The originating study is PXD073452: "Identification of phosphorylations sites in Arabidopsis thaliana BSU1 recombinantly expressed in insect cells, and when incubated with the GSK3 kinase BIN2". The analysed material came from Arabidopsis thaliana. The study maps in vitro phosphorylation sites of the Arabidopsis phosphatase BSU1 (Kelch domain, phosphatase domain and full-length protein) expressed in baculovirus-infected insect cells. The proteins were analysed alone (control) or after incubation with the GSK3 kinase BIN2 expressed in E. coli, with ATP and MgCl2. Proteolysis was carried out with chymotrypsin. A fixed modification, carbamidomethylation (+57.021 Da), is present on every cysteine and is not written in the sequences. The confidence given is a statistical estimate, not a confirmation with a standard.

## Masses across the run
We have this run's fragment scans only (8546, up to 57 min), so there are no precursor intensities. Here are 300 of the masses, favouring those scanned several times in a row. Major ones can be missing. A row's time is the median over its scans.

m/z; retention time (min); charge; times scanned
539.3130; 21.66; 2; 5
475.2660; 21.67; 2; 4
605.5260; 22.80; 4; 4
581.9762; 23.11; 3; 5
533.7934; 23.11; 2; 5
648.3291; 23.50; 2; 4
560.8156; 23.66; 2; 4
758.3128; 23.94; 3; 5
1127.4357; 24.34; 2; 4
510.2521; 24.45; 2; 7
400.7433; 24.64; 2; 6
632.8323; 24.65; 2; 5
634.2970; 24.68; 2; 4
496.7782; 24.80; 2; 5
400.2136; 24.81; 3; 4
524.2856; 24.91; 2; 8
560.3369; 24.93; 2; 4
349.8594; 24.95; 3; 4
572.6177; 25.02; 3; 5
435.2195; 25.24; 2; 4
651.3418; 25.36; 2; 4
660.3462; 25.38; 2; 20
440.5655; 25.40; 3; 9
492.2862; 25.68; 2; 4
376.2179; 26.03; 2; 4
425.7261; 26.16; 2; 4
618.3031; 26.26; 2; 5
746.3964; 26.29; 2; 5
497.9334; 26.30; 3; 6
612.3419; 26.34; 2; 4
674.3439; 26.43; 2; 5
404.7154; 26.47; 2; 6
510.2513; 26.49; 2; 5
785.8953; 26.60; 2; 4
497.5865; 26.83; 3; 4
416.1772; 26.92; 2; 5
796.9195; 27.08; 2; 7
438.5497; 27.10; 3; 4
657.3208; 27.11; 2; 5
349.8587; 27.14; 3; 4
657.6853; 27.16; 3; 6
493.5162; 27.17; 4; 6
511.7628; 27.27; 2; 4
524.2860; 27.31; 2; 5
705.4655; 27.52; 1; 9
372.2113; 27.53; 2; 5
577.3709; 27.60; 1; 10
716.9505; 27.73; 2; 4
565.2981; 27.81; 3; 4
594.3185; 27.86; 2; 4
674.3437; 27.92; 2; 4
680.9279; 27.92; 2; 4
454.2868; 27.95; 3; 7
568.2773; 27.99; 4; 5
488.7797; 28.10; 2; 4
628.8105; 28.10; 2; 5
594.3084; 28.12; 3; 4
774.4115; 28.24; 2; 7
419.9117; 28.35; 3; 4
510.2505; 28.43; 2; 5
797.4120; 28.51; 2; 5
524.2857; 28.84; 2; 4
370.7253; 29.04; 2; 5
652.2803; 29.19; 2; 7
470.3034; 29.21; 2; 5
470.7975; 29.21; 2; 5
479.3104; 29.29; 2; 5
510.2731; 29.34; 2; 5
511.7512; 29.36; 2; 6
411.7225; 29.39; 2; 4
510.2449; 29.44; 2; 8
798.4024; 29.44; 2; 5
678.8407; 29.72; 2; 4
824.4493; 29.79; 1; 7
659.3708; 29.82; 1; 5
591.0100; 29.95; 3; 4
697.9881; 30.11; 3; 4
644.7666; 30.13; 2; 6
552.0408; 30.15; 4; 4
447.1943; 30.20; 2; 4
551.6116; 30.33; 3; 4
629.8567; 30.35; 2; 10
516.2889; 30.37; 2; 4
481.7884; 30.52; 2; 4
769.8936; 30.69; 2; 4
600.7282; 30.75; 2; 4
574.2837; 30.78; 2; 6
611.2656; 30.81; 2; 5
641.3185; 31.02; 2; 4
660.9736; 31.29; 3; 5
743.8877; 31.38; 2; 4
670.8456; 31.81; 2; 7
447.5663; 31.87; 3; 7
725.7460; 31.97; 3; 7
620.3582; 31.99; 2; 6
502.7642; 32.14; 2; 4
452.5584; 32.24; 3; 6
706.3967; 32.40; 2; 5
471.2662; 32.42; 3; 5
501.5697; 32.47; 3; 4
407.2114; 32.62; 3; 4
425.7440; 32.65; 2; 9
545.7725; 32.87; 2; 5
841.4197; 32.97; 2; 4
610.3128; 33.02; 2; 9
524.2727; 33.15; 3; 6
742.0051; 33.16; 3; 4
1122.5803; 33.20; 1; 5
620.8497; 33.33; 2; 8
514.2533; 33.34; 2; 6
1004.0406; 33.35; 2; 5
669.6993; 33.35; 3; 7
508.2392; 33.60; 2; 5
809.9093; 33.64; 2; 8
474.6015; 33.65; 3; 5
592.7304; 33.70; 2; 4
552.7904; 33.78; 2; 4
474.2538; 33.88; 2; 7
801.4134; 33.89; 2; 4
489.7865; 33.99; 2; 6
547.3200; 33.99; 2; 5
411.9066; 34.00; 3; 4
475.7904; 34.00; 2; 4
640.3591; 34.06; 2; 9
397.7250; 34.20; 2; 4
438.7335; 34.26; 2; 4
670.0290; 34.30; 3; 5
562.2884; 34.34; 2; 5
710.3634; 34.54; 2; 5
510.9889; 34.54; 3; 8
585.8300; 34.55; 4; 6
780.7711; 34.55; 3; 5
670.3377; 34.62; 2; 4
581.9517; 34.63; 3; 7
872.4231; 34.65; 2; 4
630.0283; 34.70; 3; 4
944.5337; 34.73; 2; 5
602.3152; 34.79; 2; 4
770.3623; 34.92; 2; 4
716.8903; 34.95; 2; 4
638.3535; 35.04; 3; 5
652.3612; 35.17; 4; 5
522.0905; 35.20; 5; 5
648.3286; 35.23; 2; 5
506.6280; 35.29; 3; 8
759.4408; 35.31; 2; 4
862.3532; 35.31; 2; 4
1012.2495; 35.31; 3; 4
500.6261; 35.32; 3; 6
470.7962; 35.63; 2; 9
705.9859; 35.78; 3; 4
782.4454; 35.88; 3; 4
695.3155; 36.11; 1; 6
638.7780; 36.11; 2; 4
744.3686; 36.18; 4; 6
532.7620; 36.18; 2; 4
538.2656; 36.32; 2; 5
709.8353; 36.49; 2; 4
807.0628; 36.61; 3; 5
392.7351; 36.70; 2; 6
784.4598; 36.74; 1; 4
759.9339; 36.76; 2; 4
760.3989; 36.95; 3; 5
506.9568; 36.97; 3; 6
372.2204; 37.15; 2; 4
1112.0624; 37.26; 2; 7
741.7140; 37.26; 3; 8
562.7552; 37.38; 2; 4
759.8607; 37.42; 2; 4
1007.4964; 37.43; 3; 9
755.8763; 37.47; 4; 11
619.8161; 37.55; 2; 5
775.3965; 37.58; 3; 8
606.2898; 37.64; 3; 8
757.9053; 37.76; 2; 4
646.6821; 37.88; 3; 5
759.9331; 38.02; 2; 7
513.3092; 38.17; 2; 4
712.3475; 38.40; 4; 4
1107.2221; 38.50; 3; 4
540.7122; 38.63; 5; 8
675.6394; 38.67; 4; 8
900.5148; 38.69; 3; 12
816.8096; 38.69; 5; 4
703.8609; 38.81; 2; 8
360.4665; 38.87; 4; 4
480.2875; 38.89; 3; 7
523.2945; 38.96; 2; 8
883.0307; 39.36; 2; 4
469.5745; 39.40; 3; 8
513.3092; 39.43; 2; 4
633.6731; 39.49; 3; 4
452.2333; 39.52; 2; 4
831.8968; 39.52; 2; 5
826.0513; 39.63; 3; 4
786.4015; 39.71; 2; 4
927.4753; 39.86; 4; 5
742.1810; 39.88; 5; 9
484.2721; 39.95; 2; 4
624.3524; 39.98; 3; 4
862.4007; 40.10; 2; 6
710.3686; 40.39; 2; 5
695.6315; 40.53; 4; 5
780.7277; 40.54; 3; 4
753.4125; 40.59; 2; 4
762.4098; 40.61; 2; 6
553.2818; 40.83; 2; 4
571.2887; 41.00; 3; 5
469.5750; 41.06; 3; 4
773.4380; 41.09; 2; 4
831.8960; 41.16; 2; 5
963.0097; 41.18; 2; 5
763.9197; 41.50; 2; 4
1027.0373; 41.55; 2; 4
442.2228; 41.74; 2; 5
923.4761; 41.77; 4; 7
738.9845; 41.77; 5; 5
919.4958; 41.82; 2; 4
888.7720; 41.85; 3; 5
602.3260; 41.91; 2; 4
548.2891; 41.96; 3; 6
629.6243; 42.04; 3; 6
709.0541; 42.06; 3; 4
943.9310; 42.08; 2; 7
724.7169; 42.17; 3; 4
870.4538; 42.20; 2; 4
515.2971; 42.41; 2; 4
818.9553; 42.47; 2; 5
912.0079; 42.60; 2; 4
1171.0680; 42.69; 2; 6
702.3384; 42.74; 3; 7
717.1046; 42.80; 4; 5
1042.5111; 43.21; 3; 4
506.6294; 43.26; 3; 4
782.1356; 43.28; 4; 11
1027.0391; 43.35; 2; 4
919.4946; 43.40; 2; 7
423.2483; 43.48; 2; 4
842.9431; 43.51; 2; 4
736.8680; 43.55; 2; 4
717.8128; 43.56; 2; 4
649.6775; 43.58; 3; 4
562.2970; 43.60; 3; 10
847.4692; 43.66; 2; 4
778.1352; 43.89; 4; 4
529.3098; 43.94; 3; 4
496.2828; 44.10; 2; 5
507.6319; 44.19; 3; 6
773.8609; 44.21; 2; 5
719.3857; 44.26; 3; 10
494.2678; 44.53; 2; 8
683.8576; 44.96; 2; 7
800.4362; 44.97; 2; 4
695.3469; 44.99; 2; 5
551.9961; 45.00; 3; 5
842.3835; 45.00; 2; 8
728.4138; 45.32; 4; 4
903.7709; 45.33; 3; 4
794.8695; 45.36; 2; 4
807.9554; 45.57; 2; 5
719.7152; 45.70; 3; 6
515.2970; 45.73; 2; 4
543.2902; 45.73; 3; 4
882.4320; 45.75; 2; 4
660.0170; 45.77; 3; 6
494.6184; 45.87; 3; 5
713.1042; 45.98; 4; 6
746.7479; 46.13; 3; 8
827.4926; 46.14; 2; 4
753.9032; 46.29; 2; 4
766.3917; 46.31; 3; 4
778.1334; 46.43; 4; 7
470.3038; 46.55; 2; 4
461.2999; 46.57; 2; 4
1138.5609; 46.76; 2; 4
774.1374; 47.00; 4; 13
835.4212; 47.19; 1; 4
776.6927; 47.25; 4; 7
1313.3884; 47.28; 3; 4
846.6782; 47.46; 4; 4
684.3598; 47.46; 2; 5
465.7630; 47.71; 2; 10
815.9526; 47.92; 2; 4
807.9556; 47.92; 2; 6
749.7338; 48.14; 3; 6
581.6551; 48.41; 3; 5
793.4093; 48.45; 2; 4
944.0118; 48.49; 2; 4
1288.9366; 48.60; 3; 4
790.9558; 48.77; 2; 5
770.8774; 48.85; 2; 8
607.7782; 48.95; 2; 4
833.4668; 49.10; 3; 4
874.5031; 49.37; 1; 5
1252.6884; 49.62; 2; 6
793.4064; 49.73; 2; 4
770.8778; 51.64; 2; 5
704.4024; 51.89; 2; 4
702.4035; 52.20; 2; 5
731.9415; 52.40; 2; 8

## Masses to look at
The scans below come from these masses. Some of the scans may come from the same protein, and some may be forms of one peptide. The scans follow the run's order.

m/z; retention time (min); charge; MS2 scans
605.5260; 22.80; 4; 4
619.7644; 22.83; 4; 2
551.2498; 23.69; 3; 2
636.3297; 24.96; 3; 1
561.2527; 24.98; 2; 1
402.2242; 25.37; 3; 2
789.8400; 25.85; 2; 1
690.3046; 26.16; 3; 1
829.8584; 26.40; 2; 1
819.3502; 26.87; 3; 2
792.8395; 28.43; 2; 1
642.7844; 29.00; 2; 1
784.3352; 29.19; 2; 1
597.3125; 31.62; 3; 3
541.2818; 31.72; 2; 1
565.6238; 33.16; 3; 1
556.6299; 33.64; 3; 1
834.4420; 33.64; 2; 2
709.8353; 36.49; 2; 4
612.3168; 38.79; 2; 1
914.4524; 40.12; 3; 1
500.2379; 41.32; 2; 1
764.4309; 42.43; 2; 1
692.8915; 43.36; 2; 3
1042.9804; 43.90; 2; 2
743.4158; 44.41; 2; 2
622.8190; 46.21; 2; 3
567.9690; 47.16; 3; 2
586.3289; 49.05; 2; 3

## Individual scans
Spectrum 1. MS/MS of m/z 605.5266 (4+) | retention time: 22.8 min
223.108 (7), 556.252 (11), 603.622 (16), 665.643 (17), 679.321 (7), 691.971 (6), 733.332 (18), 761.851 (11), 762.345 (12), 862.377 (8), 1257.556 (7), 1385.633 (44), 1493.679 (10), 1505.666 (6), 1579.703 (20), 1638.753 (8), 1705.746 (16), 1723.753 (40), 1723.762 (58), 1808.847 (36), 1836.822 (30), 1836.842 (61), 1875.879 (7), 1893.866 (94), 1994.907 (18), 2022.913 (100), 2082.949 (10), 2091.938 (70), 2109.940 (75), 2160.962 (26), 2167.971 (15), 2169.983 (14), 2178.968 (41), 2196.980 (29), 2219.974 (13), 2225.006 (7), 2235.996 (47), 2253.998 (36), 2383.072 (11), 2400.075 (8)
Peptide: GRHGSGSGRSSSSGQHGSGLGESSGF
Confidence in the match: highly likely
From: Hornerin (HRNR, Q86YZ3, Homo sapiens), a common contaminant
Fragment ions:
223.108 7 y2+
556.252 11 b18+++
603.622 16 unassigned
665.643 17 unassigned
679.321 7 unassigned
691.971 6 unassigned
733.332 18 unassigned
761.851 11 b16++
762.345 12 b16++ 13C
862.377 8 b19++
1257.556 7 b14+
1385.633 44 b15+
1493.679 10 unassigned
1505.666 6 b16-NH3+
1579.703 20 b17+
1638.753 8 unassigned
1705.746 16 b19-H2O+
1723.753 40 unassigned
1723.762 58 b19+
1808.847 36 a20+
1836.822 30 unassigned
1836.842 61 b20+
1875.879 7 b21-H2O+
1893.866 94 b21+
1994.907 18 a22+
2022.913 100 b22+
2082.949 10 unassigned
2091.938 70 b23-H2O+
2109.940 75 b23+
2160.962 26 unassigned
2167.971 15 unassigned
2169.983 14 unassigned
2178.968 41 b24-H2O+
2196.980 29 b24+
2219.974 13 unassigned
2225.006 7 unassigned
2235.996 47 b25-H2O+
2253.998 36 b25+
2383.072 11 unassigned
2400.075 8 unassigned

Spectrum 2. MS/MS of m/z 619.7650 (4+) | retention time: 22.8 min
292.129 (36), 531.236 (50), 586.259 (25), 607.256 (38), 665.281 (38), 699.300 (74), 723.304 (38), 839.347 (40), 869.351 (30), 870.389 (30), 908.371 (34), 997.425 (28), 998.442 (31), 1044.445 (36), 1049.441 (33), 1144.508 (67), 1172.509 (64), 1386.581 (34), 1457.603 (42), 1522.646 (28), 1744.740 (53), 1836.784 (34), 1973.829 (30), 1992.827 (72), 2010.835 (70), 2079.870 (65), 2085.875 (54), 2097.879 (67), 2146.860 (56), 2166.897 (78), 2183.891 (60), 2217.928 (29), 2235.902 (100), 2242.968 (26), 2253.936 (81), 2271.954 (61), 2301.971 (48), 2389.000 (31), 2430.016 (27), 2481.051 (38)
Peptide: SSSSGRHGSGSGQSSGFGHHESSSW
Confidence in the match: highly likely
From: Hornerin (HRNR, Q86YZ3, Homo sapiens), a common contaminant
Fragment ions:
292.129 36 y2+
531.236 50 unassigned
586.259 25 unassigned
607.256 38 unassigned
665.281 38 b15-NH3++
699.300 74 unassigned
723.304 38 unassigned
839.347 40 unassigned
869.351 30 y7+
870.389 30 unassigned
908.371 34 y8-H2O+
997.425 28 b21-NH3++
998.442 31 unassigned
1044.445 36 b12+
1049.441 33 b22++
1144.508 67 a13+
1172.509 64 b13+
1386.581 34 b16-NH3+
1457.603 42 unassigned
1522.646 28 unassigned
1744.740 53 b19+
1836.784 34 unassigned
1973.829 30 unassigned
1992.827 72 b21-H2O+
2010.835 70 b21+
2079.870 65 b22-H2O+
2085.875 54 unassigned
2097.879 67 b22+
2146.860 56 unassigned
2166.897 78 b23-H2O+
2183.891 60 unassigned
2217.928 29 unassigned
2235.902 100 unassigned
2242.968 26 unassigned
2253.936 81 b24-H2O+
2271.954 61 b24+
2301.971 48 y23+
2389.000 31 y24+
2430.016 27 unassigned
2481.051 38 unassigned

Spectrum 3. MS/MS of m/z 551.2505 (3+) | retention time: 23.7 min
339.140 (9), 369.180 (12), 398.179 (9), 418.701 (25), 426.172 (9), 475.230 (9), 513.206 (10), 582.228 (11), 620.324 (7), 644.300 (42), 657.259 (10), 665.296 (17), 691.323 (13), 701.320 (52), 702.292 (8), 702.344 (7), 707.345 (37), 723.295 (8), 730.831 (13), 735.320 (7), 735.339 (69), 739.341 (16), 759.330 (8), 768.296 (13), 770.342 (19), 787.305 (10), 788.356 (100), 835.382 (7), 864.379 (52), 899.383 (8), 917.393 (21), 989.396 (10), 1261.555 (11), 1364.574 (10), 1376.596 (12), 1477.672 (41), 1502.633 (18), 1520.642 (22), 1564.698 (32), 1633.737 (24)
Peptide: SSSRGPYESGSGHSSGL
Confidence in the match: almost certain
From: Hornerin (HRNR, Q86YZ3, Homo sapiens), a common contaminant
Fragment ions:
339.140 9 int(GSGH)
369.180 12 unassigned
398.179 9 unassigned
418.701 25 unassigned
426.172 9 unassigned
475.230 9 b5+
513.206 10 unassigned
582.228 11 unassigned
620.324 7 unassigned
644.300 42 y7+
657.259 10 unassigned
665.296 17 unassigned
691.323 13 unassigned
701.320 52 y8+
702.292 8 unassigned
702.344 7 unassigned
707.345 37 a7+
723.295 8 b15-H2O++
730.831 13 y15-NH3++
735.320 7 unassigned
735.339 69 b7+
739.341 16 y15++
759.330 8 unassigned
768.296 13 unassigned
770.342 19 y9-H2O+
787.305 10 unassigned
788.356 100 y9+
835.382 7 unassigned
864.379 52 b8+
899.383 8 y10-H2O+
917.393 21 y10+
989.396 10 unassigned
1261.555 11 unassigned
1364.574 10 unassigned
1376.596 12 b14+
1477.672 41 y15+
1502.633 18 b16-H2O+
1520.642 22 b16+
1564.698 32 y16+
1633.737 24 unassigned

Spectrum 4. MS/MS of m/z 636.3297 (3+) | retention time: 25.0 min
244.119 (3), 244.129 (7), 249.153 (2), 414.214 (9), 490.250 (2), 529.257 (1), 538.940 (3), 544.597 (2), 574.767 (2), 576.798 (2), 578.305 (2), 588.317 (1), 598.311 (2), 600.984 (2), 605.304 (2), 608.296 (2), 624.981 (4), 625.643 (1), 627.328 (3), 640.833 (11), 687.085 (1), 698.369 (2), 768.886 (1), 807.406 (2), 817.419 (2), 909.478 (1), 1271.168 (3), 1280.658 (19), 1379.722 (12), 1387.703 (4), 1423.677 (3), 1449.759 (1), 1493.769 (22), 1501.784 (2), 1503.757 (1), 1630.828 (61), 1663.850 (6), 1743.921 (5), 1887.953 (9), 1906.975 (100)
Peptide: AYIHGGVGVCHRDIKPQ
Confidence in the match: about even
From: Shaggy-related protein kinase epsilon (ASK5, Q8VZD5), if the peptide is right
Fragment ions:
244.119 3 unassigned
244.129 7 y2+
249.153 2 unassigned
414.214 9 unassigned
490.250 2 unassigned
529.257 1 unassigned
538.940 3 unassigned
544.597 2 unassigned
574.767 2 unassigned
576.798 2 y9++
578.305 2 unassigned
588.317 1 unassigned
598.311 2 unassigned
600.984 2 unassigned
605.304 2 y10++
608.296 2 unassigned
624.981 4 unassigned
625.643 1 unassigned
627.328 3 unassigned
640.833 11 unassigned
687.085 1 unassigned
698.369 2 b7+
768.886 1 unassigned
807.406 2 unassigned
817.419 2 unassigned
909.478 1 y16-H2O++
1271.168 3 unassigned
1280.658 19 unassigned
1379.722 12 unassigned
1387.703 4 unassigned
1423.677 3 unassigned
1449.759 1 unassigned
1493.769 22 unassigned
1501.784 2 unassigned
1503.757 1 unassigned
1630.828 61 unassigned
1663.850 6 b15+
1743.921 5 unassigned
1887.953 9 unassigned
1906.975 100 parent+

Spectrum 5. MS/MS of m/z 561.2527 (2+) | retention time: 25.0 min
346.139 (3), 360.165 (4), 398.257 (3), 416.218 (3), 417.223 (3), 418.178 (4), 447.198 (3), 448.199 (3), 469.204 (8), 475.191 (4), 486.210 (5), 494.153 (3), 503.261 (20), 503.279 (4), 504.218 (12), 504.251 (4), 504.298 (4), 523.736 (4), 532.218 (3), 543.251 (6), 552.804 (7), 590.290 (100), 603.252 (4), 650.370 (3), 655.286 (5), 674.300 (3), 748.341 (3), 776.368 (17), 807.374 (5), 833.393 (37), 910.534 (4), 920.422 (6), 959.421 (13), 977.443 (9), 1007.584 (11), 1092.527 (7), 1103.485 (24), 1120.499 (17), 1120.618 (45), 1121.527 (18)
Peptide: GSGSGWSSSRGP
Confidence in the match: almost certain
From: Hornerin (HRNR, Q86YZ3, Homo sapiens), a common contaminant
Fragment ions:
346.139 3 b5+
360.165 4 unassigned
398.257 3 unassigned
416.218 3 y4+
417.223 3 unassigned
418.178 4 unassigned
447.198 3 unassigned
448.199 3 unassigned
469.204 8 unassigned
475.191 4 unassigned
486.210 5 unassigned
494.153 3 unassigned
503.261 20 y5+
503.279 4 unassigned
504.218 12 a6+
504.251 4 unassigned
504.298 4 unassigned
523.736 4 y11-H2O++
532.218 3 b6+
543.251 6 unassigned
552.804 7 unassigned
590.290 100 y6+
603.252 4 unassigned
650.370 3 unassigned
655.286 5 unassigned
674.300 3 unassigned
748.341 3 unassigned
776.368 17 y7+
807.374 5 unassigned
833.393 37 y8+
910.534 4 unassigned
920.422 6 y9+
959.421 13 y10-H2O+
977.443 9 y10+
1007.584 11 unassigned
1092.527 7 unassigned
1103.485 24 unassigned
1120.499 17 unassigned
1120.618 45 unassigned
1121.527 18 unassigned

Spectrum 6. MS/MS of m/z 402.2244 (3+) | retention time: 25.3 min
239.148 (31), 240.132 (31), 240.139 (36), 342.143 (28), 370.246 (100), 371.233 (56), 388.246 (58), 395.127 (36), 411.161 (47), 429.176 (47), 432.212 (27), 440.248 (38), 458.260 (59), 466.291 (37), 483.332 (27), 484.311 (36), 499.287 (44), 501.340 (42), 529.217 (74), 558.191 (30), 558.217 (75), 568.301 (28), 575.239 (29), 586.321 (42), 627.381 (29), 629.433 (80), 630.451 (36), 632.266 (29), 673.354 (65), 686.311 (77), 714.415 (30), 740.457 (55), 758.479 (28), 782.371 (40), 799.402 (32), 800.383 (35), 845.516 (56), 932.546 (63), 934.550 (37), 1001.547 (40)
Peptide: none found

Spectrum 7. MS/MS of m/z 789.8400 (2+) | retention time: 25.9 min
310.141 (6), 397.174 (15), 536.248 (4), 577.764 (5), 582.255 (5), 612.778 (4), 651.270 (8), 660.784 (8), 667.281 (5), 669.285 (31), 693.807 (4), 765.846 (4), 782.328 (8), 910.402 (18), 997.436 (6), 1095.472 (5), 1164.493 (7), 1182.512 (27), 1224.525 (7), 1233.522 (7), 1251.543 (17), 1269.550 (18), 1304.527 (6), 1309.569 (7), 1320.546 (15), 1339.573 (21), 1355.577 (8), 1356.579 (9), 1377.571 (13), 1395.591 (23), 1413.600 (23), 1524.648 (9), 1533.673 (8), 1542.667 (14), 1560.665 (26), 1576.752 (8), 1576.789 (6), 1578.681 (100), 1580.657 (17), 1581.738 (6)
Peptide: SSSNGPHGSVSGQSSGF
Confidence in the match: highly likely
From: Hornerin (HRNR, Q86YZ3, Homo sapiens), a common contaminant
Fragment ions:
310.141 6 y3+
397.174 15 y4+
536.248 4 unassigned
577.764 5 unassigned
582.255 5 y6+
612.778 4 unassigned
651.270 8 y7-H2O+
660.784 8 unassigned
667.281 5 b7+
669.285 31 y7+
693.807 4 y15-H2O++
765.846 4 unassigned
782.328 8 unassigned
910.402 18 b10+
997.436 6 b11+
1095.472 5 unassigned
1164.493 7 unassigned
1182.512 27 b13+
1224.525 7 unassigned
1233.522 7 unassigned
1251.543 17 b14-H2O+
1269.550 18 b14+
1304.527 6 unassigned
1309.569 7 unassigned
1320.546 15 unassigned
1339.573 21 unassigned
1355.577 8 unassigned
1356.579 9 b15+
1377.571 13 unassigned
1395.591 23 b16-H2O+
1413.600 23 b16+
1524.648 9 unassigned
1533.673 8 unassigned
1542.667 14 unassigned
1560.665 26 unassigned
1576.752 8 unassigned
1576.789 6 unassigned
1578.681 100 parent+
1580.657 17 unassigned
1581.738 6 unassigned

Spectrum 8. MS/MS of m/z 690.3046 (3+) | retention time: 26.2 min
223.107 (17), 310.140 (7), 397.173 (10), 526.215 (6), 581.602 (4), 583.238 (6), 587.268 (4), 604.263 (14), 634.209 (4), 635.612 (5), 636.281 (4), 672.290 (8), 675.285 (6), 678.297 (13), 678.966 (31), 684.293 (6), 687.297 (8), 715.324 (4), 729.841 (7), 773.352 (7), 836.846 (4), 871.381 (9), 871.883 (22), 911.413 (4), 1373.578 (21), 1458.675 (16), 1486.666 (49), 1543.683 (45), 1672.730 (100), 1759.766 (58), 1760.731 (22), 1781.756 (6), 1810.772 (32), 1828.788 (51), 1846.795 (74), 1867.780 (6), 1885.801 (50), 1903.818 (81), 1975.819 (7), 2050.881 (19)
Relative to scan 1, the neutral mass is about 350.19 Da lighter. Shared peaks include that scan's y2+. Moved by the same mass, divided by the ion's charge: scan 1's b19+ to 1373.58 (b16+ here), b19++ to 687.30 (b16++ here), b20+ to 1486.67 (b17+ here), b21+ to 1543.68 (b18+ here), b22+ to 1672.73 (b19+ here).
Peptide: GSGSGRSSSSGQHGSGLGESSGF
Confidence in the match: highly likely
From: Hornerin (HRNR, Q86YZ3, Homo sapiens), a common contaminant
Fragment ions:
223.107 17 y2+
310.140 7 y3+
397.173 10 y4+
526.215 6 y5+
581.602 4 unassigned
583.238 6 y6+
587.268 4 unassigned
604.263 14 unassigned
634.209 4 unassigned
635.612 5 unassigned
636.281 4 unassigned
672.290 8 unassigned
675.285 6 unassigned
678.297 13 unassigned
678.966 31 unassigned
684.293 6 parent-H2O+++
687.297 8 b16++
715.324 4 unassigned
729.841 7 unassigned
773.352 7 unassigned
836.846 4 unassigned
871.381 9 b20-H2O++
871.883 22 unassigned
911.413 4 unassigned
1373.578 21 b16+
1458.675 16 a17+
1486.666 49 b17+
1543.683 45 b18+
1672.730 100 b19+
1759.766 58 b20+
1760.731 22 unassigned
1781.756 6 unassigned
1810.772 32 unassigned
1828.788 51 b21-H2O+
1846.795 74 b21+
1867.780 6 unassigned
1885.801 50 b22-H2O+
1903.818 81 b22+
1975.819 7 unassigned
2050.881 19 unassigned

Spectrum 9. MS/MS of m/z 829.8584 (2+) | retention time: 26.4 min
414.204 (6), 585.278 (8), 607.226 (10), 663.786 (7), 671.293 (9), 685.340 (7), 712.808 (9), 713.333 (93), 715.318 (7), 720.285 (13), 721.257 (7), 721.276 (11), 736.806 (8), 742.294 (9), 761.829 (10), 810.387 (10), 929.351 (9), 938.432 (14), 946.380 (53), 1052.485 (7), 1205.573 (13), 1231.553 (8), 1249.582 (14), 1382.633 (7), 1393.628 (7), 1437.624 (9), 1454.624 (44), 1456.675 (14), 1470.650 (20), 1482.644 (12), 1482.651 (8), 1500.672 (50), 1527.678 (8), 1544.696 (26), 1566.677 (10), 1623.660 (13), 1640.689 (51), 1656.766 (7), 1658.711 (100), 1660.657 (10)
Peptide: GARENGQPQNCGGQW
Confidence in the match: almost certain
From: Filaggrin-2 (FLG2, Q5D862, Homo sapiens), a common contaminant
Fragment ions:
414.204 6 b4+
585.278 8 b6+
607.226 10 y5+
663.786 7 b13++
671.293 9 unassigned
685.340 7 a7+
712.808 9 unassigned
713.333 93 b7+
715.318 7 unassigned
720.285 13 unassigned
721.257 7 unassigned
721.276 11 y6+
736.806 8 unassigned
742.294 9 unassigned
761.829 10 unassigned
810.387 10 b8+
929.351 9 y8-NH3+
938.432 14 b9+
946.380 53 y8+
1052.485 7 b10+
1205.573 13 unassigned
1231.553 8 unassigned
1249.582 14 unassigned
1382.633 7 unassigned
1393.628 7 unassigned
1437.624 9 unassigned
1454.624 44 b14+
1456.675 14 unassigned
1470.650 20 unassigned
1482.644 12 unassigned
1482.651 8 unassigned
1500.672 50 unassigned
1527.678 8 unassigned
1544.696 26 unassigned
1566.677 10 unassigned
1623.660 13 unassigned
1640.689 51 unassigned
1656.766 7 unassigned
1658.711 100 parent+
1660.657 10 unassigned

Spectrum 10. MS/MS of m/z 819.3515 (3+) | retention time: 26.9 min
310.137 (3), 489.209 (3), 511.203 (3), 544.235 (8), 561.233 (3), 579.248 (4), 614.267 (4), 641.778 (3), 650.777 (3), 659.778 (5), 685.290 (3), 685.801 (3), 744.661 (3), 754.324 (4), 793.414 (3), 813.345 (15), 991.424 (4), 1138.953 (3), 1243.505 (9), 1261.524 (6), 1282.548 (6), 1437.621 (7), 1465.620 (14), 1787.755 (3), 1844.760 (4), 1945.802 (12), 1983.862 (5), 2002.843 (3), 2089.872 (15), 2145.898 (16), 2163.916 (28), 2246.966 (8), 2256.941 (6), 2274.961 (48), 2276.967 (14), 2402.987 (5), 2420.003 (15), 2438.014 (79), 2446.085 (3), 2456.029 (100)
Peptide: SGFGQHGSGSGQSSGFGQHGTGSGQY
Confidence in the match: almost certain
From: Filaggrin-2 (FLG2, Q5D862, Homo sapiens), a common contaminant
Fragment ions:
310.137 3 y2+
489.209 3 unassigned
511.203 3 unassigned
544.235 8 b12++
561.233 3 y11-NH3++
579.248 4 unassigned
614.267 4 b6+
641.778 3 y13++
650.777 3 b15-H2O++
659.778 5 b15++
685.290 3 y14++
685.801 3 unassigned
744.661 3 unassigned
754.324 4 unassigned
793.414 3 unassigned
813.345 15 parent-H2O+++
991.424 4 y10+
1138.953 3 unassigned
1243.505 9 b14-H2O+
1261.524 6 b14+
1282.548 6 y13+
1437.621 7 a16+
1465.620 14 b16+
1787.755 3 b19+
1844.760 4 b20+
1945.802 12 b21+
1983.862 5 unassigned
2002.843 3 b22+
2089.872 15 b23+
2145.898 16 unassigned
2163.916 28 unassigned
2246.966 8 a25+
2256.941 6 b25-H2O+
2274.961 48 b25+
2276.967 14 unassigned
2402.987 5 unassigned
2420.003 15 unassigned
2438.014 79 unassigned
2446.085 3 unassigned
2456.029 100 parent+

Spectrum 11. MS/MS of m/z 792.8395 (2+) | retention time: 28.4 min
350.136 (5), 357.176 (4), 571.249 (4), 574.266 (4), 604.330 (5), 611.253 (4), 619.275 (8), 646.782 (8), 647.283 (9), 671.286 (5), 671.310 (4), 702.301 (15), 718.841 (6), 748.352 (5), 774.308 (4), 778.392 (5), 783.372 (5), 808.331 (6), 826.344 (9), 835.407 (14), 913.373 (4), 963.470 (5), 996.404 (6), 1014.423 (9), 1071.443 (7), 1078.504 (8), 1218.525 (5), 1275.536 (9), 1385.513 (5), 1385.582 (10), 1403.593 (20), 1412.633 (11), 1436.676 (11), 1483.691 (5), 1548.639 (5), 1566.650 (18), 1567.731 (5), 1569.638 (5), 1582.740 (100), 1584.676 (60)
Peptide: GQHGSGSSQSTGFGQY
Confidence in the match: almost certain
From: Filaggrin-2 (FLG2, Q5D862, Homo sapiens), a common contaminant
Fragment ions:
350.136 5 y3-NH3+
357.176 4 unassigned
571.249 4 y5+
574.266 4 unassigned
604.330 5 unassigned
611.253 4 b7+
619.275 8 unassigned
646.782 8 unassigned
647.283 9 unassigned
671.286 5 unassigned
671.310 4 unassigned
702.301 15 b15++
718.841 6 unassigned
748.352 5 unassigned
774.308 4 unassigned
778.392 5 unassigned
783.372 5 unassigned
808.331 6 b9-H2O+
826.344 9 b9+
835.407 14 unassigned
913.373 4 b10+
963.470 5 unassigned
996.404 6 b11-H2O+
1014.423 9 b11+
1071.443 7 b12+
1078.504 8 unassigned
1218.525 5 unassigned
1275.536 9 b14+
1385.513 5 unassigned
1385.582 10 b15-H2O+
1403.593 20 b15+
1412.633 11 unassigned
1436.676 11 unassigned
1483.691 5 unassigned
1548.639 5 unassigned
1566.650 18 unassigned
1567.731 5 unassigned
1569.638 5 unassigned
1582.740 100 unassigned
1584.676 60 parent+

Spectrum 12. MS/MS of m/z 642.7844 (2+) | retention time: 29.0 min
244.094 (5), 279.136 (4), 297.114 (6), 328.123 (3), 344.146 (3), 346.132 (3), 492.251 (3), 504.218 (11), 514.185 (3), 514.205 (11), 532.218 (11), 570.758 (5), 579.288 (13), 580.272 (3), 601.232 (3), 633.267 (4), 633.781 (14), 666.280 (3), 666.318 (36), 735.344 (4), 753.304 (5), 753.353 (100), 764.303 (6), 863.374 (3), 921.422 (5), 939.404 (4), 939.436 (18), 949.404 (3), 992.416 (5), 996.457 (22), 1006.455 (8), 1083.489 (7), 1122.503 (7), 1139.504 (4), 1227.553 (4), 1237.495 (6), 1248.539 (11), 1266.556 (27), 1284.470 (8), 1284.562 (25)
Relative to scan 5, the neutral mass is about 163.06 Da heavier. Recurring here: that scan's b5+ and b6+. Moved by the same mass: that scan's y4+ to 579.29 (y5+ here), y5+ to 666.32 (y6+ here), y6+ to 753.35 (y7+ here), y7+ to 939.44 (y8+ here), y8+ to 996.46 (y9+ here).
Peptide: GSGSGWSSSRGPY
Confidence in the match: almost certain
From: Hornerin (HRNR, Q86YZ3, Homo sapiens), a common contaminant
Fragment ions:
244.094 5 unassigned
279.136 4 y2+
297.114 6 unassigned
328.123 3 b5-H2O+
344.146 3 unassigned
346.132 3 b5+
492.251 3 y4+
504.218 11 a6+
514.185 3 unassigned
514.205 11 b6-H2O+
532.218 11 b6+
570.758 5 y11++
579.288 13 y5+
580.272 3 unassigned
601.232 3 b7-H2O+
633.267 4 unassigned
633.781 14 parent-H2O++
666.280 3 unassigned
666.318 36 y6+
735.344 4 y7-H2O+
753.304 5 unassigned
753.353 100 y7+
764.303 6 unassigned
863.374 3 unassigned
921.422 5 y8-H2O+
939.404 4 unassigned
939.436 18 y8+
949.404 3 b10+
992.416 5 unassigned
996.457 22 y9+
1006.455 8 unassigned
1083.489 7 y10+
1122.503 7 y11-H2O+
1139.504 4 unassigned
1227.553 4 y12+
1237.495 6 unassigned
1248.539 11 unassigned
1266.556 27 unassigned
1284.470 8 unassigned
1284.562 25 parent+

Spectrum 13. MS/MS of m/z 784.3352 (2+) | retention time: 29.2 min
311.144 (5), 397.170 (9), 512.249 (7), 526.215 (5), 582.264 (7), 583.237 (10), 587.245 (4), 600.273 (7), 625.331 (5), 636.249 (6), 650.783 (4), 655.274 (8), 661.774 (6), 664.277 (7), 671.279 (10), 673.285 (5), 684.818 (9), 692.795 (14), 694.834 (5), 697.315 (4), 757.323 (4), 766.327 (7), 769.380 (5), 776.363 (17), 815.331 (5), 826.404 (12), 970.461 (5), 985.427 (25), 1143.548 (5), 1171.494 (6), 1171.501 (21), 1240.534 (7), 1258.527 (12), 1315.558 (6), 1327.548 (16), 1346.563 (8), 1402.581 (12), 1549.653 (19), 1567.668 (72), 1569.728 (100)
Compared with scan 8, the neutral mass is about 501.24 Da lighter. Recurring here: that scan's y4+, y5+ and y6+. Moved by the same mass: scan 8's b17+ to 985.43 (b11+ here), b19+ to 1171.50 (b13+ here), b20+ to 1258.53 (b14+ here), b22+ to 1402.58 (b16+ here).
Peptide: SSSSGQHGSGLGESSGF
Confidence in the match: almost certain
From: Hornerin (HRNR, Q86YZ3, Homo sapiens), a common contaminant
Fragment ions:
311.144 5 unassigned
397.170 9 y4+
512.249 7 unassigned
526.215 5 y5+
582.264 7 unassigned
583.237 10 y6+
587.245 4 unassigned
600.273 7 unassigned
625.331 5 unassigned
636.249 6 unassigned
650.783 4 unassigned
655.274 8 unassigned
661.774 6 unassigned
664.277 7 b15-H2O++
671.279 10 b7+
673.285 5 b15++
684.818 9 unassigned
692.795 14 b16-H2O++
694.834 5 unassigned
697.315 4 y15++
757.323 4 unassigned
766.327 7 unassigned
769.380 5 unassigned
776.363 17 unassigned
815.331 5 b9+
826.404 12 unassigned
970.461 5 unassigned
985.427 25 b11+
1143.548 5 unassigned
1171.494 6 unassigned
1171.501 21 b13+
1240.534 7 b14-H2O+
1258.527 12 b14+
1315.558 6 unassigned
1327.548 16 b15-H2O+
1346.563 8 unassigned
1402.581 12 b16+
1549.653 19 unassigned
1567.668 72 parent+
1569.728 100 unassigned

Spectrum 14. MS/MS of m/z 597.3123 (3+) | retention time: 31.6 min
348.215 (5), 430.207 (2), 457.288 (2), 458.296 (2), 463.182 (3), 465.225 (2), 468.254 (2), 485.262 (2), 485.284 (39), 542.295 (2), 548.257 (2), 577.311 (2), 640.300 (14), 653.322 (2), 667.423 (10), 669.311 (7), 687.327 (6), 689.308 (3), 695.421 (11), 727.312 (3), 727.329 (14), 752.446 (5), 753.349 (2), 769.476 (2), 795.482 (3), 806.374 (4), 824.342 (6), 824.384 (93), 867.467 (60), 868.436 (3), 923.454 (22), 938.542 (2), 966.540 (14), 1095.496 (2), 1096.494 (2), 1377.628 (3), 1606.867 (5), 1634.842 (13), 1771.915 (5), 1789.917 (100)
Peptide: no peptide assigned

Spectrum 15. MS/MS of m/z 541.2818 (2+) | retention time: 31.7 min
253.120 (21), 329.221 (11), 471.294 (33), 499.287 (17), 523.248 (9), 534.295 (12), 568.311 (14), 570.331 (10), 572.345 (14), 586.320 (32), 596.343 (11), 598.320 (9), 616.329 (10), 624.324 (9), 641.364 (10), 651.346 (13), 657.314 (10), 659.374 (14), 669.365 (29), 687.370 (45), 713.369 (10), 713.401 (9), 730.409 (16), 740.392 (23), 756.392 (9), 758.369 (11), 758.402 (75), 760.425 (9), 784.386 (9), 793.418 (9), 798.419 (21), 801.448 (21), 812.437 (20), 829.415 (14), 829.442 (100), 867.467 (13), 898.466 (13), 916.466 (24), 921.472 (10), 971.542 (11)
Peptide: not identified

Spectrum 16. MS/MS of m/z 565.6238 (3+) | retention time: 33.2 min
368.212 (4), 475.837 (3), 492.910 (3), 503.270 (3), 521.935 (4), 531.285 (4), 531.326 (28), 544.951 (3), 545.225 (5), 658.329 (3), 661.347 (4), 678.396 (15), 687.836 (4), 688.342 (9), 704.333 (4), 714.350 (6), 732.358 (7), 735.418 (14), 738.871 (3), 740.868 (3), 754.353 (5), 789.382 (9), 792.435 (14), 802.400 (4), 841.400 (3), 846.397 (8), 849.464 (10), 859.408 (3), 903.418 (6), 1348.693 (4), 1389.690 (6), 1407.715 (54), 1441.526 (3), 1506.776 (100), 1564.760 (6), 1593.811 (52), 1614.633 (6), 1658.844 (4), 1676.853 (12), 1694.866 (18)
Peptide: TSVSRSGGGGGGGFGRVSL
Confidence in the match: almost certain
From: Keratin, type II cytoskeletal 5 (KRT5, P13647, Homo sapiens) (or a close relative), a common contaminant
Fragment ions:
368.212 4 y7++
475.837 3 unassigned
492.910 3 unassigned
503.270 3 unassigned
521.935 4 unassigned
531.285 4 b5+
531.326 28 y5+
544.951 3 unassigned
545.225 5 unassigned
658.329 3 unassigned
661.347 4 unassigned
678.396 15 y6+
687.836 4 unassigned
688.342 9 unassigned
704.333 4 unassigned
714.350 6 b8-H2O+
732.358 7 b8+
735.418 14 y7+
738.871 3 b17++
740.868 3 unassigned
754.353 5 unassigned
789.382 9 b9+
792.435 14 y8+
802.400 4 unassigned
841.400 3 unassigned
846.397 8 b10+
849.464 10 y9+
859.408 3 unassigned
903.418 6 b11+
1348.693 4 unassigned
1389.690 6 y16-H2O+
1407.715 54 y16+
1441.526 3 unassigned
1506.776 100 y17+
1564.760 6 unassigned
1593.811 52 y18+
1614.633 6 unassigned
1658.844 4 unassigned
1676.853 12 unassigned
1694.866 18 parent+

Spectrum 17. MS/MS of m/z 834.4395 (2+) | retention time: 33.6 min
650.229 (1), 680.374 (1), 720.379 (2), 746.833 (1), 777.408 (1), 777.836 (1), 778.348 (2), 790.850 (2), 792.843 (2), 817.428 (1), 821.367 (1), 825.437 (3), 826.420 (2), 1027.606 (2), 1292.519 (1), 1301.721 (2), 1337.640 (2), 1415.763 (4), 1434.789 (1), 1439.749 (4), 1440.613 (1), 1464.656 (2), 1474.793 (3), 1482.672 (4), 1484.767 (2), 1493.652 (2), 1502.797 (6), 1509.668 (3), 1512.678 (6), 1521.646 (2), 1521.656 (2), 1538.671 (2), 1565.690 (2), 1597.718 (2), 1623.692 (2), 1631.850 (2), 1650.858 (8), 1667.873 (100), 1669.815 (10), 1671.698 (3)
Peptide: NLGGSKRISISTSGGSF
Confidence in the match: highly likely
From: Keratin, type II cytoskeletal 5 (KRT5, P13647, Homo sapiens) (or a close relative), a common contaminant
Fragment ions:
650.229 1 unassigned
680.374 1 unassigned
720.379 2 unassigned
746.833 1 unassigned
777.408 1 y16++
777.836 1 unassigned
778.348 2 unassigned
790.850 2 unassigned
792.843 2 unassigned
817.428 1 unassigned
821.367 1 unassigned
825.437 3 parent-H2O++
826.420 2 unassigned
1027.606 2 unassigned
1292.519 1 unassigned
1301.721 2 b13+
1337.640 2 unassigned
1415.763 4 b15+
1434.789 1 unassigned
1439.749 4 unassigned
1440.613 1 unassigned
1464.656 2 unassigned
1474.793 3 a16+
1482.672 4 unassigned
1484.767 2 b16-H2O+
1493.652 2 unassigned
1502.797 6 b16+
1509.668 3 unassigned
1512.678 6 unassigned
1521.646 2 unassigned
1521.656 2 unassigned
1538.671 2 unassigned
1565.690 2 unassigned
1597.718 2 unassigned
1623.692 2 unassigned
1631.850 2 unassigned
1650.858 8 unassigned
1667.873 100 parent+
1669.815 10 unassigned
1671.698 3 unassigned

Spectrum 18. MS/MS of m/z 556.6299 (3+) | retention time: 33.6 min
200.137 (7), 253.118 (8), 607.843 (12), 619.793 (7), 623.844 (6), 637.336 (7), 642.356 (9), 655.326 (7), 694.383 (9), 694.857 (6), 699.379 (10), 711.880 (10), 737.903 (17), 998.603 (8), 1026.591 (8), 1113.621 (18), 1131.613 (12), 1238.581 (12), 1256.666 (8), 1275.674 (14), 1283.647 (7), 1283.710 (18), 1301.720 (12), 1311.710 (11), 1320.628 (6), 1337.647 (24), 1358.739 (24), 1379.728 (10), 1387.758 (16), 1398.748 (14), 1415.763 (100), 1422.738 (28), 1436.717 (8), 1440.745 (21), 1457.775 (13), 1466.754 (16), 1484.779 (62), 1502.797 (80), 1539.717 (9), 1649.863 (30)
Same neutral mass as scan 17, in a different charge state and at about the same time. Shared peaks include that scan's b13+, b15+ and b16+.
Peptide: NLGGSKRISISTSGGSF
Confidence in the match: almost certain
From: Keratin, type II cytoskeletal 5 (KRT5, P13647, Homo sapiens) (or a close relative), a common contaminant
Fragment ions:
200.137 7 a2+
253.118 8 y2+
607.843 12 b12++
619.793 7 unassigned
623.844 6 unassigned
637.336 7 unassigned
642.356 9 b13-H2O++
655.326 7 unassigned
694.383 9 unassigned
694.857 6 unassigned
699.379 10 b15-H2O++
711.880 10 y15-H2O++
737.903 17 unassigned
998.603 8 unassigned
1026.591 8 b10+
1113.621 18 b11+
1131.613 12 unassigned
1238.581 12 unassigned
1256.666 8 unassigned
1275.674 14 unassigned
1283.647 7 unassigned
1283.710 18 b13-H2O+
1301.720 12 b13+
1311.710 11 unassigned
1320.628 6 unassigned
1337.647 24 unassigned
1358.739 24 b14+
1379.728 10 unassigned
1387.758 16 a15+
1398.748 14 b15-NH3+
1415.763 100 b15+
1422.738 28 y15-H2O+
1436.717 8 unassigned
1440.745 21 y15+
1457.775 13 unassigned
1466.754 16 unassigned
1484.779 62 b16-H2O+
1502.797 80 b16+
1539.717 9 unassigned
1649.863 30 unassigned

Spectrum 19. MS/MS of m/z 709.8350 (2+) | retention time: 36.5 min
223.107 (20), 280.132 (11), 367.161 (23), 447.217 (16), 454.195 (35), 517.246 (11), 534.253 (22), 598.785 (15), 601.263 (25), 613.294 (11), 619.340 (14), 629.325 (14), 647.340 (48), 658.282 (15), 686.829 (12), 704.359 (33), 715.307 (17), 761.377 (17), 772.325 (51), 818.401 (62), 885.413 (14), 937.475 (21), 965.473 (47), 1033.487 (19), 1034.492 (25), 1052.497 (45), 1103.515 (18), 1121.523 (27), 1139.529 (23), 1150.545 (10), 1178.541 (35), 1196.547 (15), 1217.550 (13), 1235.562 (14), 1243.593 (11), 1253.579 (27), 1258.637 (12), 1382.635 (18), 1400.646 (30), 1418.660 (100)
Peptide: unassigned

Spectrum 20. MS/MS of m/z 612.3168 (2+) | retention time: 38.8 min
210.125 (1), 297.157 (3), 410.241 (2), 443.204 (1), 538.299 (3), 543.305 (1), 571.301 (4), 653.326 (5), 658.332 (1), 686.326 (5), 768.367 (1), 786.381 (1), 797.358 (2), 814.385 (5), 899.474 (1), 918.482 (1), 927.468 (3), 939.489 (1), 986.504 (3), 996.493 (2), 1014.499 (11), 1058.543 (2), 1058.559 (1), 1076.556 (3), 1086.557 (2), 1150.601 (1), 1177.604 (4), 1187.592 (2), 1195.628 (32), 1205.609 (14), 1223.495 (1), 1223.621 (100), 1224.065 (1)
Peptide: FHKASDKPFF
Confidence in the match: highly likely
From: Putative F-box protein At5g41500 (At5g41500, Q9FFT0)
Fragment ions:
210.125 1 unassigned
297.157 3 unassigned
410.241 2 unassigned
443.204 1 unassigned
538.299 3 y4+
543.305 1 a5+
571.301 4 b5+
653.326 5 y5+
658.332 1 a6+
686.326 5 b6+
768.367 1 unassigned
786.381 1 unassigned
797.358 2 unassigned
814.385 5 unassigned
899.474 1 unassigned
918.482 1 unassigned
927.468 3 unassigned
939.489 1 y8+
986.504 3 unassigned
996.493 2 unassigned
1014.499 11 unassigned
1058.543 2 b9+
1058.559 1 unassigned
1076.556 3 y9+
1086.557 2 unassigned
1150.601 1 unassigned
1177.604 4 unassigned
1187.592 2 unassigned
1195.628 32 unassigned
1205.609 14 unassigned
1223.495 1 unassigned
1223.621 100 parent+
1224.065 1 unassigned

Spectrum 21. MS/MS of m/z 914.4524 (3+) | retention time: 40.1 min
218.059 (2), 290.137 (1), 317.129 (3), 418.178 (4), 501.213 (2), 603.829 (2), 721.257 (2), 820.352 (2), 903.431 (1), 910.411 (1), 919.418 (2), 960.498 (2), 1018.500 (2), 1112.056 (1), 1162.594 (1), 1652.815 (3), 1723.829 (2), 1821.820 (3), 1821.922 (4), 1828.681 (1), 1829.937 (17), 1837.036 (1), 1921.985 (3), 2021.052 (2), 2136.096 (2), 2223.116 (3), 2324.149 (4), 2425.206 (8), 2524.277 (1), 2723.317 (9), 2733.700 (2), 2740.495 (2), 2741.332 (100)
Peptide: no confident match

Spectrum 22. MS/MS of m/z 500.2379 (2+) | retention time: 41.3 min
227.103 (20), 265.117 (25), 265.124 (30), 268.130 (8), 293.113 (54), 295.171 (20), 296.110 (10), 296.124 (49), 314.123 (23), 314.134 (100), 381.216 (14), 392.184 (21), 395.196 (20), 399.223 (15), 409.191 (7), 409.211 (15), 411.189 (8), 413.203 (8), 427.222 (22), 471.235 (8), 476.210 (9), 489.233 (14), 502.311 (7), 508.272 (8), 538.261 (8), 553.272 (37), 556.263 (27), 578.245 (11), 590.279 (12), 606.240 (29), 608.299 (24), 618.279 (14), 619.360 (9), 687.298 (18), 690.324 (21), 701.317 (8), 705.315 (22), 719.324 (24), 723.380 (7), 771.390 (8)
Peptide: EYVPETVY
Confidence in the match: highly likely
From: Shaggy-related protein kinase epsilon (ASK5, Q8VZD5) (or a close relative)
Fragment ions:
227.103 20 unassigned
265.117 25 a2+
265.124 30 unassigned
268.130 8 unassigned
293.113 54 b2+
295.171 20 unassigned
296.110 10 unassigned
296.124 49 unassigned
314.123 23 unassigned
314.134 100 unassigned
381.216 14 unassigned
392.184 21 b3+
395.196 20 unassigned
399.223 15 unassigned
409.191 7 unassigned
409.211 15 unassigned
411.189 8 unassigned
413.203 8 unassigned
427.222 22 int(VPET)
471.235 8 unassigned
476.210 9 unassigned
489.233 14 b4+
502.311 7 unassigned
508.272 8 unassigned
538.261 8 unassigned
553.272 37 unassigned
556.263 27 unassigned
578.245 11 unassigned
590.279 12 y5-H2O+
606.240 29 unassigned
608.299 24 y5+
618.279 14 b5+
619.360 9 unassigned
687.298 18 unassigned
690.324 21 unassigned
701.317 8 b6-H2O+
705.315 22 unassigned
719.324 24 b6+
723.380 7 unassigned
771.390 8 unassigned

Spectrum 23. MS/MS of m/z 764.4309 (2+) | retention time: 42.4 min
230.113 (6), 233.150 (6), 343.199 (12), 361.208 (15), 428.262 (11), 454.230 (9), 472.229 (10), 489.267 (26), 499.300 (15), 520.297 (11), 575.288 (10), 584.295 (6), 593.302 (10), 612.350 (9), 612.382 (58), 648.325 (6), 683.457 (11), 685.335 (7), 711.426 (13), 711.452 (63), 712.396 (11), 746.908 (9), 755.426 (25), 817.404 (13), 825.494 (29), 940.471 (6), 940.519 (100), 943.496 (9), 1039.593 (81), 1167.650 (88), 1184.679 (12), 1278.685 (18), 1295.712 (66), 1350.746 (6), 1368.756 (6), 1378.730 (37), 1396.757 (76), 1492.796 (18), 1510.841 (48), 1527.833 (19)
Peptide: RVTALVNWVQQTL
Confidence in the match: highly likely
From: Chymotrypsinogen A (P00766, Bos taurus), a common contaminant
Fragment ions:
230.113 6 int(QT)
233.150 6 y2+
343.199 12 y3-H2O+
361.208 15 y3+
428.262 11 b4+
454.230 9 unassigned
472.229 10 y4-NH3+
489.267 26 y4+
499.300 15 unassigned
520.297 11 b9++
575.288 10 unassigned
584.295 6 unassigned
593.302 10 unassigned
612.350 9 unassigned
612.382 58 unassigned
648.325 6 unassigned
683.457 11 unassigned
685.335 7 unassigned
711.426 13 unassigned
711.452 63 unassigned
712.396 11 unassigned
746.908 9 unassigned
755.426 25 parent-H2O++
817.404 13 unassigned
825.494 29 unassigned
940.471 6 unassigned
940.519 100 b8+
943.496 9 unassigned
1039.593 81 b9+
1167.650 88 b10+
1184.679 12 unassigned
1278.685 18 b11-NH3+
1295.712 66 b11+
1350.746 6 unassigned
1368.756 6 a12+
1378.730 37 b12-H2O+
1396.757 76 b12+
1492.796 18 unassigned
1510.841 48 unassigned
1527.833 19 unassigned

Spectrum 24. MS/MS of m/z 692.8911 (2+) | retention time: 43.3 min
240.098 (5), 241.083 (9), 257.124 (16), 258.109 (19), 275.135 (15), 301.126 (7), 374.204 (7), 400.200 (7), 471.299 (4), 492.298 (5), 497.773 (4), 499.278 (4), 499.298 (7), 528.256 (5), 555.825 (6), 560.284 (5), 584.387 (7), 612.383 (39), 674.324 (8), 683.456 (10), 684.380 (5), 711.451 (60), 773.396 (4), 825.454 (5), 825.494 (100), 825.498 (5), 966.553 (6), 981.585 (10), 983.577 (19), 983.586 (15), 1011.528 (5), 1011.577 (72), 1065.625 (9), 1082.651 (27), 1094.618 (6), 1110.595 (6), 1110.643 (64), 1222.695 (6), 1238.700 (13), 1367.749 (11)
Peptide: ARVTALVNWVQQ
Confidence in the match: almost certain
From: Chymotrypsinogen A (P00766, Bos taurus), a common contaminant
Fragment ions:
240.098 5 unassigned
241.083 9 unassigned
257.124 16 y2-H2O+
258.109 19 y2-NH3+
275.135 15 y2+
301.126 7 unassigned
374.204 7 y3+
400.200 7 int(VNW)
471.299 4 unassigned
492.298 5 unassigned
497.773 4 b9-NH3++
499.278 4 unassigned
499.298 7 b5+
528.256 5 int(NWVQ)
555.825 6 b10++
560.284 5 y4+
584.387 7 a6+
612.383 39 b6+
674.324 8 y5+
683.456 10 a7+
684.380 5 parent-NH3++
711.451 60 b7+
773.396 4 y6+
825.454 5 unassigned
825.494 100 b8+
825.498 5 unassigned
966.553 6 unassigned
981.585 10 unassigned
983.577 19 a9+
983.586 15 unassigned
1011.528 5 unassigned
1011.577 72 b9+
1065.625 9 unassigned
1082.651 27 a10+
1094.618 6 unassigned
1110.595 6 unassigned
1110.643 64 b10+
1222.695 6 unassigned
1238.700 13 b11+
1367.749 11 unassigned

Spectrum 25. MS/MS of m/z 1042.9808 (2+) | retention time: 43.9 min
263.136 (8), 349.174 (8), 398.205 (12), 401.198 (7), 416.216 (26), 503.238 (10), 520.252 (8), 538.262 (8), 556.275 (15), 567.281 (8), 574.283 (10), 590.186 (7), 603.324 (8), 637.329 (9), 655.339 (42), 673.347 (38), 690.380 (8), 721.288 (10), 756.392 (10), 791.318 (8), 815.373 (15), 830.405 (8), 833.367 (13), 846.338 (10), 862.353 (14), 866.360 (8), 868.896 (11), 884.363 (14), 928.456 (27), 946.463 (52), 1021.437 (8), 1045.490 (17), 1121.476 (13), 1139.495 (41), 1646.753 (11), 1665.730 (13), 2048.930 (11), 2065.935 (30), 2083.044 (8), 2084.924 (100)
Peptide: no confident match

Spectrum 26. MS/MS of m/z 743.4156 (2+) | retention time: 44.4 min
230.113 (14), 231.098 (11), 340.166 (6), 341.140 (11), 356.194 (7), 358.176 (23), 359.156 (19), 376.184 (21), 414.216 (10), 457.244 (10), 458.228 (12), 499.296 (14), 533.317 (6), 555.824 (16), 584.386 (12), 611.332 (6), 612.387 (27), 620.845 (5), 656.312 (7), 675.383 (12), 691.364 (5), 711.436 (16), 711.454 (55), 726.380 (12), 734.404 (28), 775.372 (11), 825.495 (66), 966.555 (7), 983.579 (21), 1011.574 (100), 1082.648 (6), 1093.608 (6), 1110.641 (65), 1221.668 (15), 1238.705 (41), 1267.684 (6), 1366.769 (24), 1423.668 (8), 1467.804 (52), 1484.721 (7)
Relative to scan 24, this peptide measures about 101.05 Da heavier. Recurring here: scan 24's b5+, b6+, b7+, b8+, b9+, b10+, b10++ and b11+. Moved by the same mass: that scan's y2+ to 376.18 (y3+ here), y5+ to 775.37 (y6+ here).
Peptide: ARVTALVNWVQQT
Confidence in the match: almost certain
From: Chymotrypsinogen A (P00766, Bos taurus), a common contaminant
Fragment ions:
230.113 14 y2-H2O+
231.098 11 y2-NH3+
340.166 6 unassigned
341.140 11 unassigned
356.194 7 int(VQQ)
358.176 23 y3-H2O+
359.156 19 y3-NH3+
376.184 21 y3+
414.216 10 int(WVQ)
457.244 10 y4-H2O+
458.228 12 y4-NH3+
499.296 14 b5+
533.317 6 unassigned
555.824 16 b10++
584.386 12 a6+
611.332 6 b11-NH3++
612.387 27 b6+
620.845 5 unassigned
656.312 7 unassigned
675.383 12 unassigned
691.364 5 unassigned
711.436 16 unassigned
711.454 55 b7+
726.380 12 unassigned
734.404 28 parent-H2O++
775.372 11 y6+
825.495 66 b8+
966.555 7 unassigned
983.579 21 a9+
1011.574 100 b9+
1082.648 6 a10+
1093.608 6 b10-NH3+
1110.641 65 b10+
1221.668 15 b11-NH3+
1238.705 41 b11+
1267.684 6 unassigned
1366.769 24 b12+
1423.668 8 unassigned
1467.804 52 unassigned
1484.721 7 unassigned

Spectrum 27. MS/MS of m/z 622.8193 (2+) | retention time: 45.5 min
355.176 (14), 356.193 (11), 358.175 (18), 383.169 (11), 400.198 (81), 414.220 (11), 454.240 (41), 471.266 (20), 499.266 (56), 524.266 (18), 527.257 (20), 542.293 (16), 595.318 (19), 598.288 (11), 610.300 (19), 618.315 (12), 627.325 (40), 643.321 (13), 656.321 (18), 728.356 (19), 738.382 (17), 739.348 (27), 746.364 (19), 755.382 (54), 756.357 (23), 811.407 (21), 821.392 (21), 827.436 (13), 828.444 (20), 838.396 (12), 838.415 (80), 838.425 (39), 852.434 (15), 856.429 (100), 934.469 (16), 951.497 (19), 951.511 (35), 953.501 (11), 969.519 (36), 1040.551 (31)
Peptide: VNWVQQTLAAN(deam)
Confidence in the match: almost certain
From: Chymotrypsinogen A (P00766, Bos taurus), a common contaminant
Fragment ions:
355.176 14 unassigned
356.193 11 int(VQQ)
358.175 18 int(QQT)
383.169 11 b3-NH3+
400.198 81 b3+
414.220 11 unassigned
454.240 41 unassigned
471.266 20 unassigned
499.266 56 b4+
524.266 18 unassigned
527.257 20 unassigned
542.293 16 unassigned
595.318 19 unassigned
598.288 11 unassigned
610.300 19 b5-NH3+
618.315 12 y6+
627.325 40 b5+
643.321 13 unassigned
656.321 18 unassigned
728.356 19 y7-H2O+
738.382 17 unassigned
739.348 27 unassigned
746.364 19 y7+
755.382 54 b6+
756.357 23 unassigned
811.407 21 unassigned
821.392 21 unassigned
827.436 13 unassigned
828.444 20 unassigned
838.396 12 unassigned
838.415 80 unassigned
838.425 39 b7-H2O+
852.434 15 unassigned
856.429 100 b7+
934.469 16 unassigned
951.497 19 unassigned
951.511 35 b8-H2O+
953.501 11 unassigned
969.519 36 b8+
1040.551 31 b9+

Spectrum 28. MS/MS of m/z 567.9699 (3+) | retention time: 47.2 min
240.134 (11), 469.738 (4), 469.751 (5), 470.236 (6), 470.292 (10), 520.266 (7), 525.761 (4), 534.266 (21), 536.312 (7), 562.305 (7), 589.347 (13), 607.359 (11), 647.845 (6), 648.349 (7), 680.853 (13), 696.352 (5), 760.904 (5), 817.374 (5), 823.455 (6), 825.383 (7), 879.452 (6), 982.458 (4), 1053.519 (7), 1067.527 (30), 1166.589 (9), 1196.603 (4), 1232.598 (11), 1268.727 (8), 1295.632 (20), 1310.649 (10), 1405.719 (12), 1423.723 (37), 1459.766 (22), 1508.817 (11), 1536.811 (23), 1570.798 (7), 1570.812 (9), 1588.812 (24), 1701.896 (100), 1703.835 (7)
Peptide: no reliable match

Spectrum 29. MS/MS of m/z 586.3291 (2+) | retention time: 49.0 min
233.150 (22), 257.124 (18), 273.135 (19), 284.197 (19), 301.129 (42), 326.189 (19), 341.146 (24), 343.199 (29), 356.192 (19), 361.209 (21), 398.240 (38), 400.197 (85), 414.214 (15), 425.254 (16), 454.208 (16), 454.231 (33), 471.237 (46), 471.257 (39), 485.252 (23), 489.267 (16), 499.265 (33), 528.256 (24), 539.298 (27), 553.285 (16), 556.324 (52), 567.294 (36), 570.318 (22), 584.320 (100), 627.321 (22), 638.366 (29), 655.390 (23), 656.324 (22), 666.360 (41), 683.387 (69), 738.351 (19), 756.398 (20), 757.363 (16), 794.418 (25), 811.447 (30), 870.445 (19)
Compared with scan 23, the neutral mass is about 356.20 Da lighter. Recurring here: that scan's y2+, y3+ and y4+. Moved by the same mass: that scan's b8+ to 584.32 (b5+ here), b9+ to 683.39 (b6+ here), b10+ to 811.45 (b7+ here).
Peptide: ALVNWVQQTL
Confidence in the match: almost certain
From: Chymotrypsinogen A (P00766, Bos taurus), a common contaminant
Fragment ions:
233.150 22 y2+
257.124 18 int(QQ)
273.135 19 int(NW-CO)
284.197 19 b3+
301.129 42 int(NW)
326.189 19 unassigned
341.146 24 unassigned
343.199 29 y3-H2O+
356.192 19 int(VQQ)
361.209 21 y3+
398.240 38 b4+
400.197 85 int(VNW)
414.214 15 int(WVQ)
425.254 16 unassigned
454.208 16 unassigned
454.231 33 unassigned
471.237 46 unassigned
471.257 39 y4-H2O+
485.252 23 unassigned
489.267 16 y4+
499.265 33 int(VNWV)
528.256 24 int(NWVQ)
539.298 27 unassigned
553.285 16 unassigned
556.324 52 a5+
567.294 36 b5-NH3+
570.318 22 unassigned
584.320 100 b5+
627.321 22 unassigned
638.366 29 unassigned
655.390 23 a6+
656.324 22 unassigned
666.360 41 b6-NH3+
683.387 69 b6+
738.351 19 unassigned
756.398 20 y6-H2O+
757.363 16 unassigned
794.418 25 b7-NH3+
811.447 30 b7+
870.445 19 y7-H2O+

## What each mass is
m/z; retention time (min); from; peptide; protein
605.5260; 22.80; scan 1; GRHGSGSGRSSSSGQHGSGLGESSGF; HRNR of Homo sapiens, a contaminant
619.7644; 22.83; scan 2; SSSSGRHGSGSGQSSGFGHHESSSW; HRNR of Homo sapiens, a contaminant
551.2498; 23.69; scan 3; SSSRGPYESGSGHSSGL; HRNR of Homo sapiens, a contaminant
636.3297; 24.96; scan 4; AYIHGGVGVCHRDIKPQ (uncertain); ASK5, if the peptide is right
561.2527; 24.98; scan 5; GSGSGWSSSRGP; HRNR of Homo sapiens, a contaminant
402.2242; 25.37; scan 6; unknown; -
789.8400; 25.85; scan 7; SSSNGPHGSVSGQSSGF; HRNR of Homo sapiens, a contaminant
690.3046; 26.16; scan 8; GSGSGRSSSSGQHGSGLGESSGF; HRNR of Homo sapiens, a contaminant
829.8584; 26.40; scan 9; GARENGQPQNCGGQW; FLG2 of Homo sapiens, a contaminant
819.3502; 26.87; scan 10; SGFGQHGSGSGQSSGFGQHGTGSGQY; FLG2 of Homo sapiens, a contaminant
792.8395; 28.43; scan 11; GQHGSGSSQSTGFGQY; FLG2 of Homo sapiens, a contaminant
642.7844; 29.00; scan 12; GSGSGWSSSRGPY; HRNR of Homo sapiens, a contaminant
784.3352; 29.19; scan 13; SSSSGQHGSGLGESSGF; HRNR of Homo sapiens, a contaminant
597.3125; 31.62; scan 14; unknown; -
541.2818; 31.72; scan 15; unknown; -
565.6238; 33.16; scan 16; TSVSRSGGGGGGGFGRVSL; KRT5 of Homo sapiens (or a close relative), a contaminant
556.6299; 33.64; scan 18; NLGGSKRISISTSGGSF; KRT5 of Homo sapiens (or a close relative), a contaminant
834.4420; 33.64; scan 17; NLGGSKRISISTSGGSF; KRT5 of Homo sapiens (or a close relative), a contaminant
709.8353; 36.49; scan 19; unknown; -
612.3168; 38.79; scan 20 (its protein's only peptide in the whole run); FHKASDKPFF; At5g41500 (rests on one peptide)
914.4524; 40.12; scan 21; unknown; -
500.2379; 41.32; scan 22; EYVPETVY; ASK5 (or a close relative)
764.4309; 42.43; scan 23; RVTALVNWVQQTL; Chymotrypsinogen A (P00766) of Bos taurus, a contaminant
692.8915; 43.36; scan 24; ARVTALVNWVQQ; Chymotrypsinogen A (P00766) of Bos taurus, a contaminant
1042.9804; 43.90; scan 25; unknown; -
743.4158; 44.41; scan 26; ARVTALVNWVQQT; Chymotrypsinogen A (P00766) of Bos taurus, a contaminant
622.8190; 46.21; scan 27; VNWVQQTLAAN(deam); Chymotrypsinogen A (P00766) of Bos taurus, a contaminant
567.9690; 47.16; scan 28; unknown; -
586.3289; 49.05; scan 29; ALVNWVQQTL; Chymotrypsinogen A (P00766) of Bos taurus, a contaminant

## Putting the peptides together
- Scans 1, 2, 3, 5, 7, 8, 12 and 13: 8 peptides of Hornerin (HRNR, Q86YZ3, Homo sapiens), a common contaminant. These scans cover residues 568-584, 685-701, 1142-1167, 1385-1409 and 1498-1510 of its 2850 residues.
- Scans 9, 10 and 11: 3 peptides of Filaggrin-2 (FLG2, Q5D862, Homo sapiens), a common contaminant. These scans cover residues 356-370, 643-658 and 882-907 of its 2391 residues.
- Scans 16, 17 and 18: 2 peptides of Keratin, type II cytoskeletal 5 (KRT5, P13647, Homo sapiens), a common contaminant. These scans cover residues 33-51 and 67-83 of its 590 residues.
- Scans 23, 24, 26, 27 and 29: 5 peptides of Chymotrypsinogen A (P00766, Bos taurus), a common contaminant. These scans cover residues 229-245 of its 245 residues.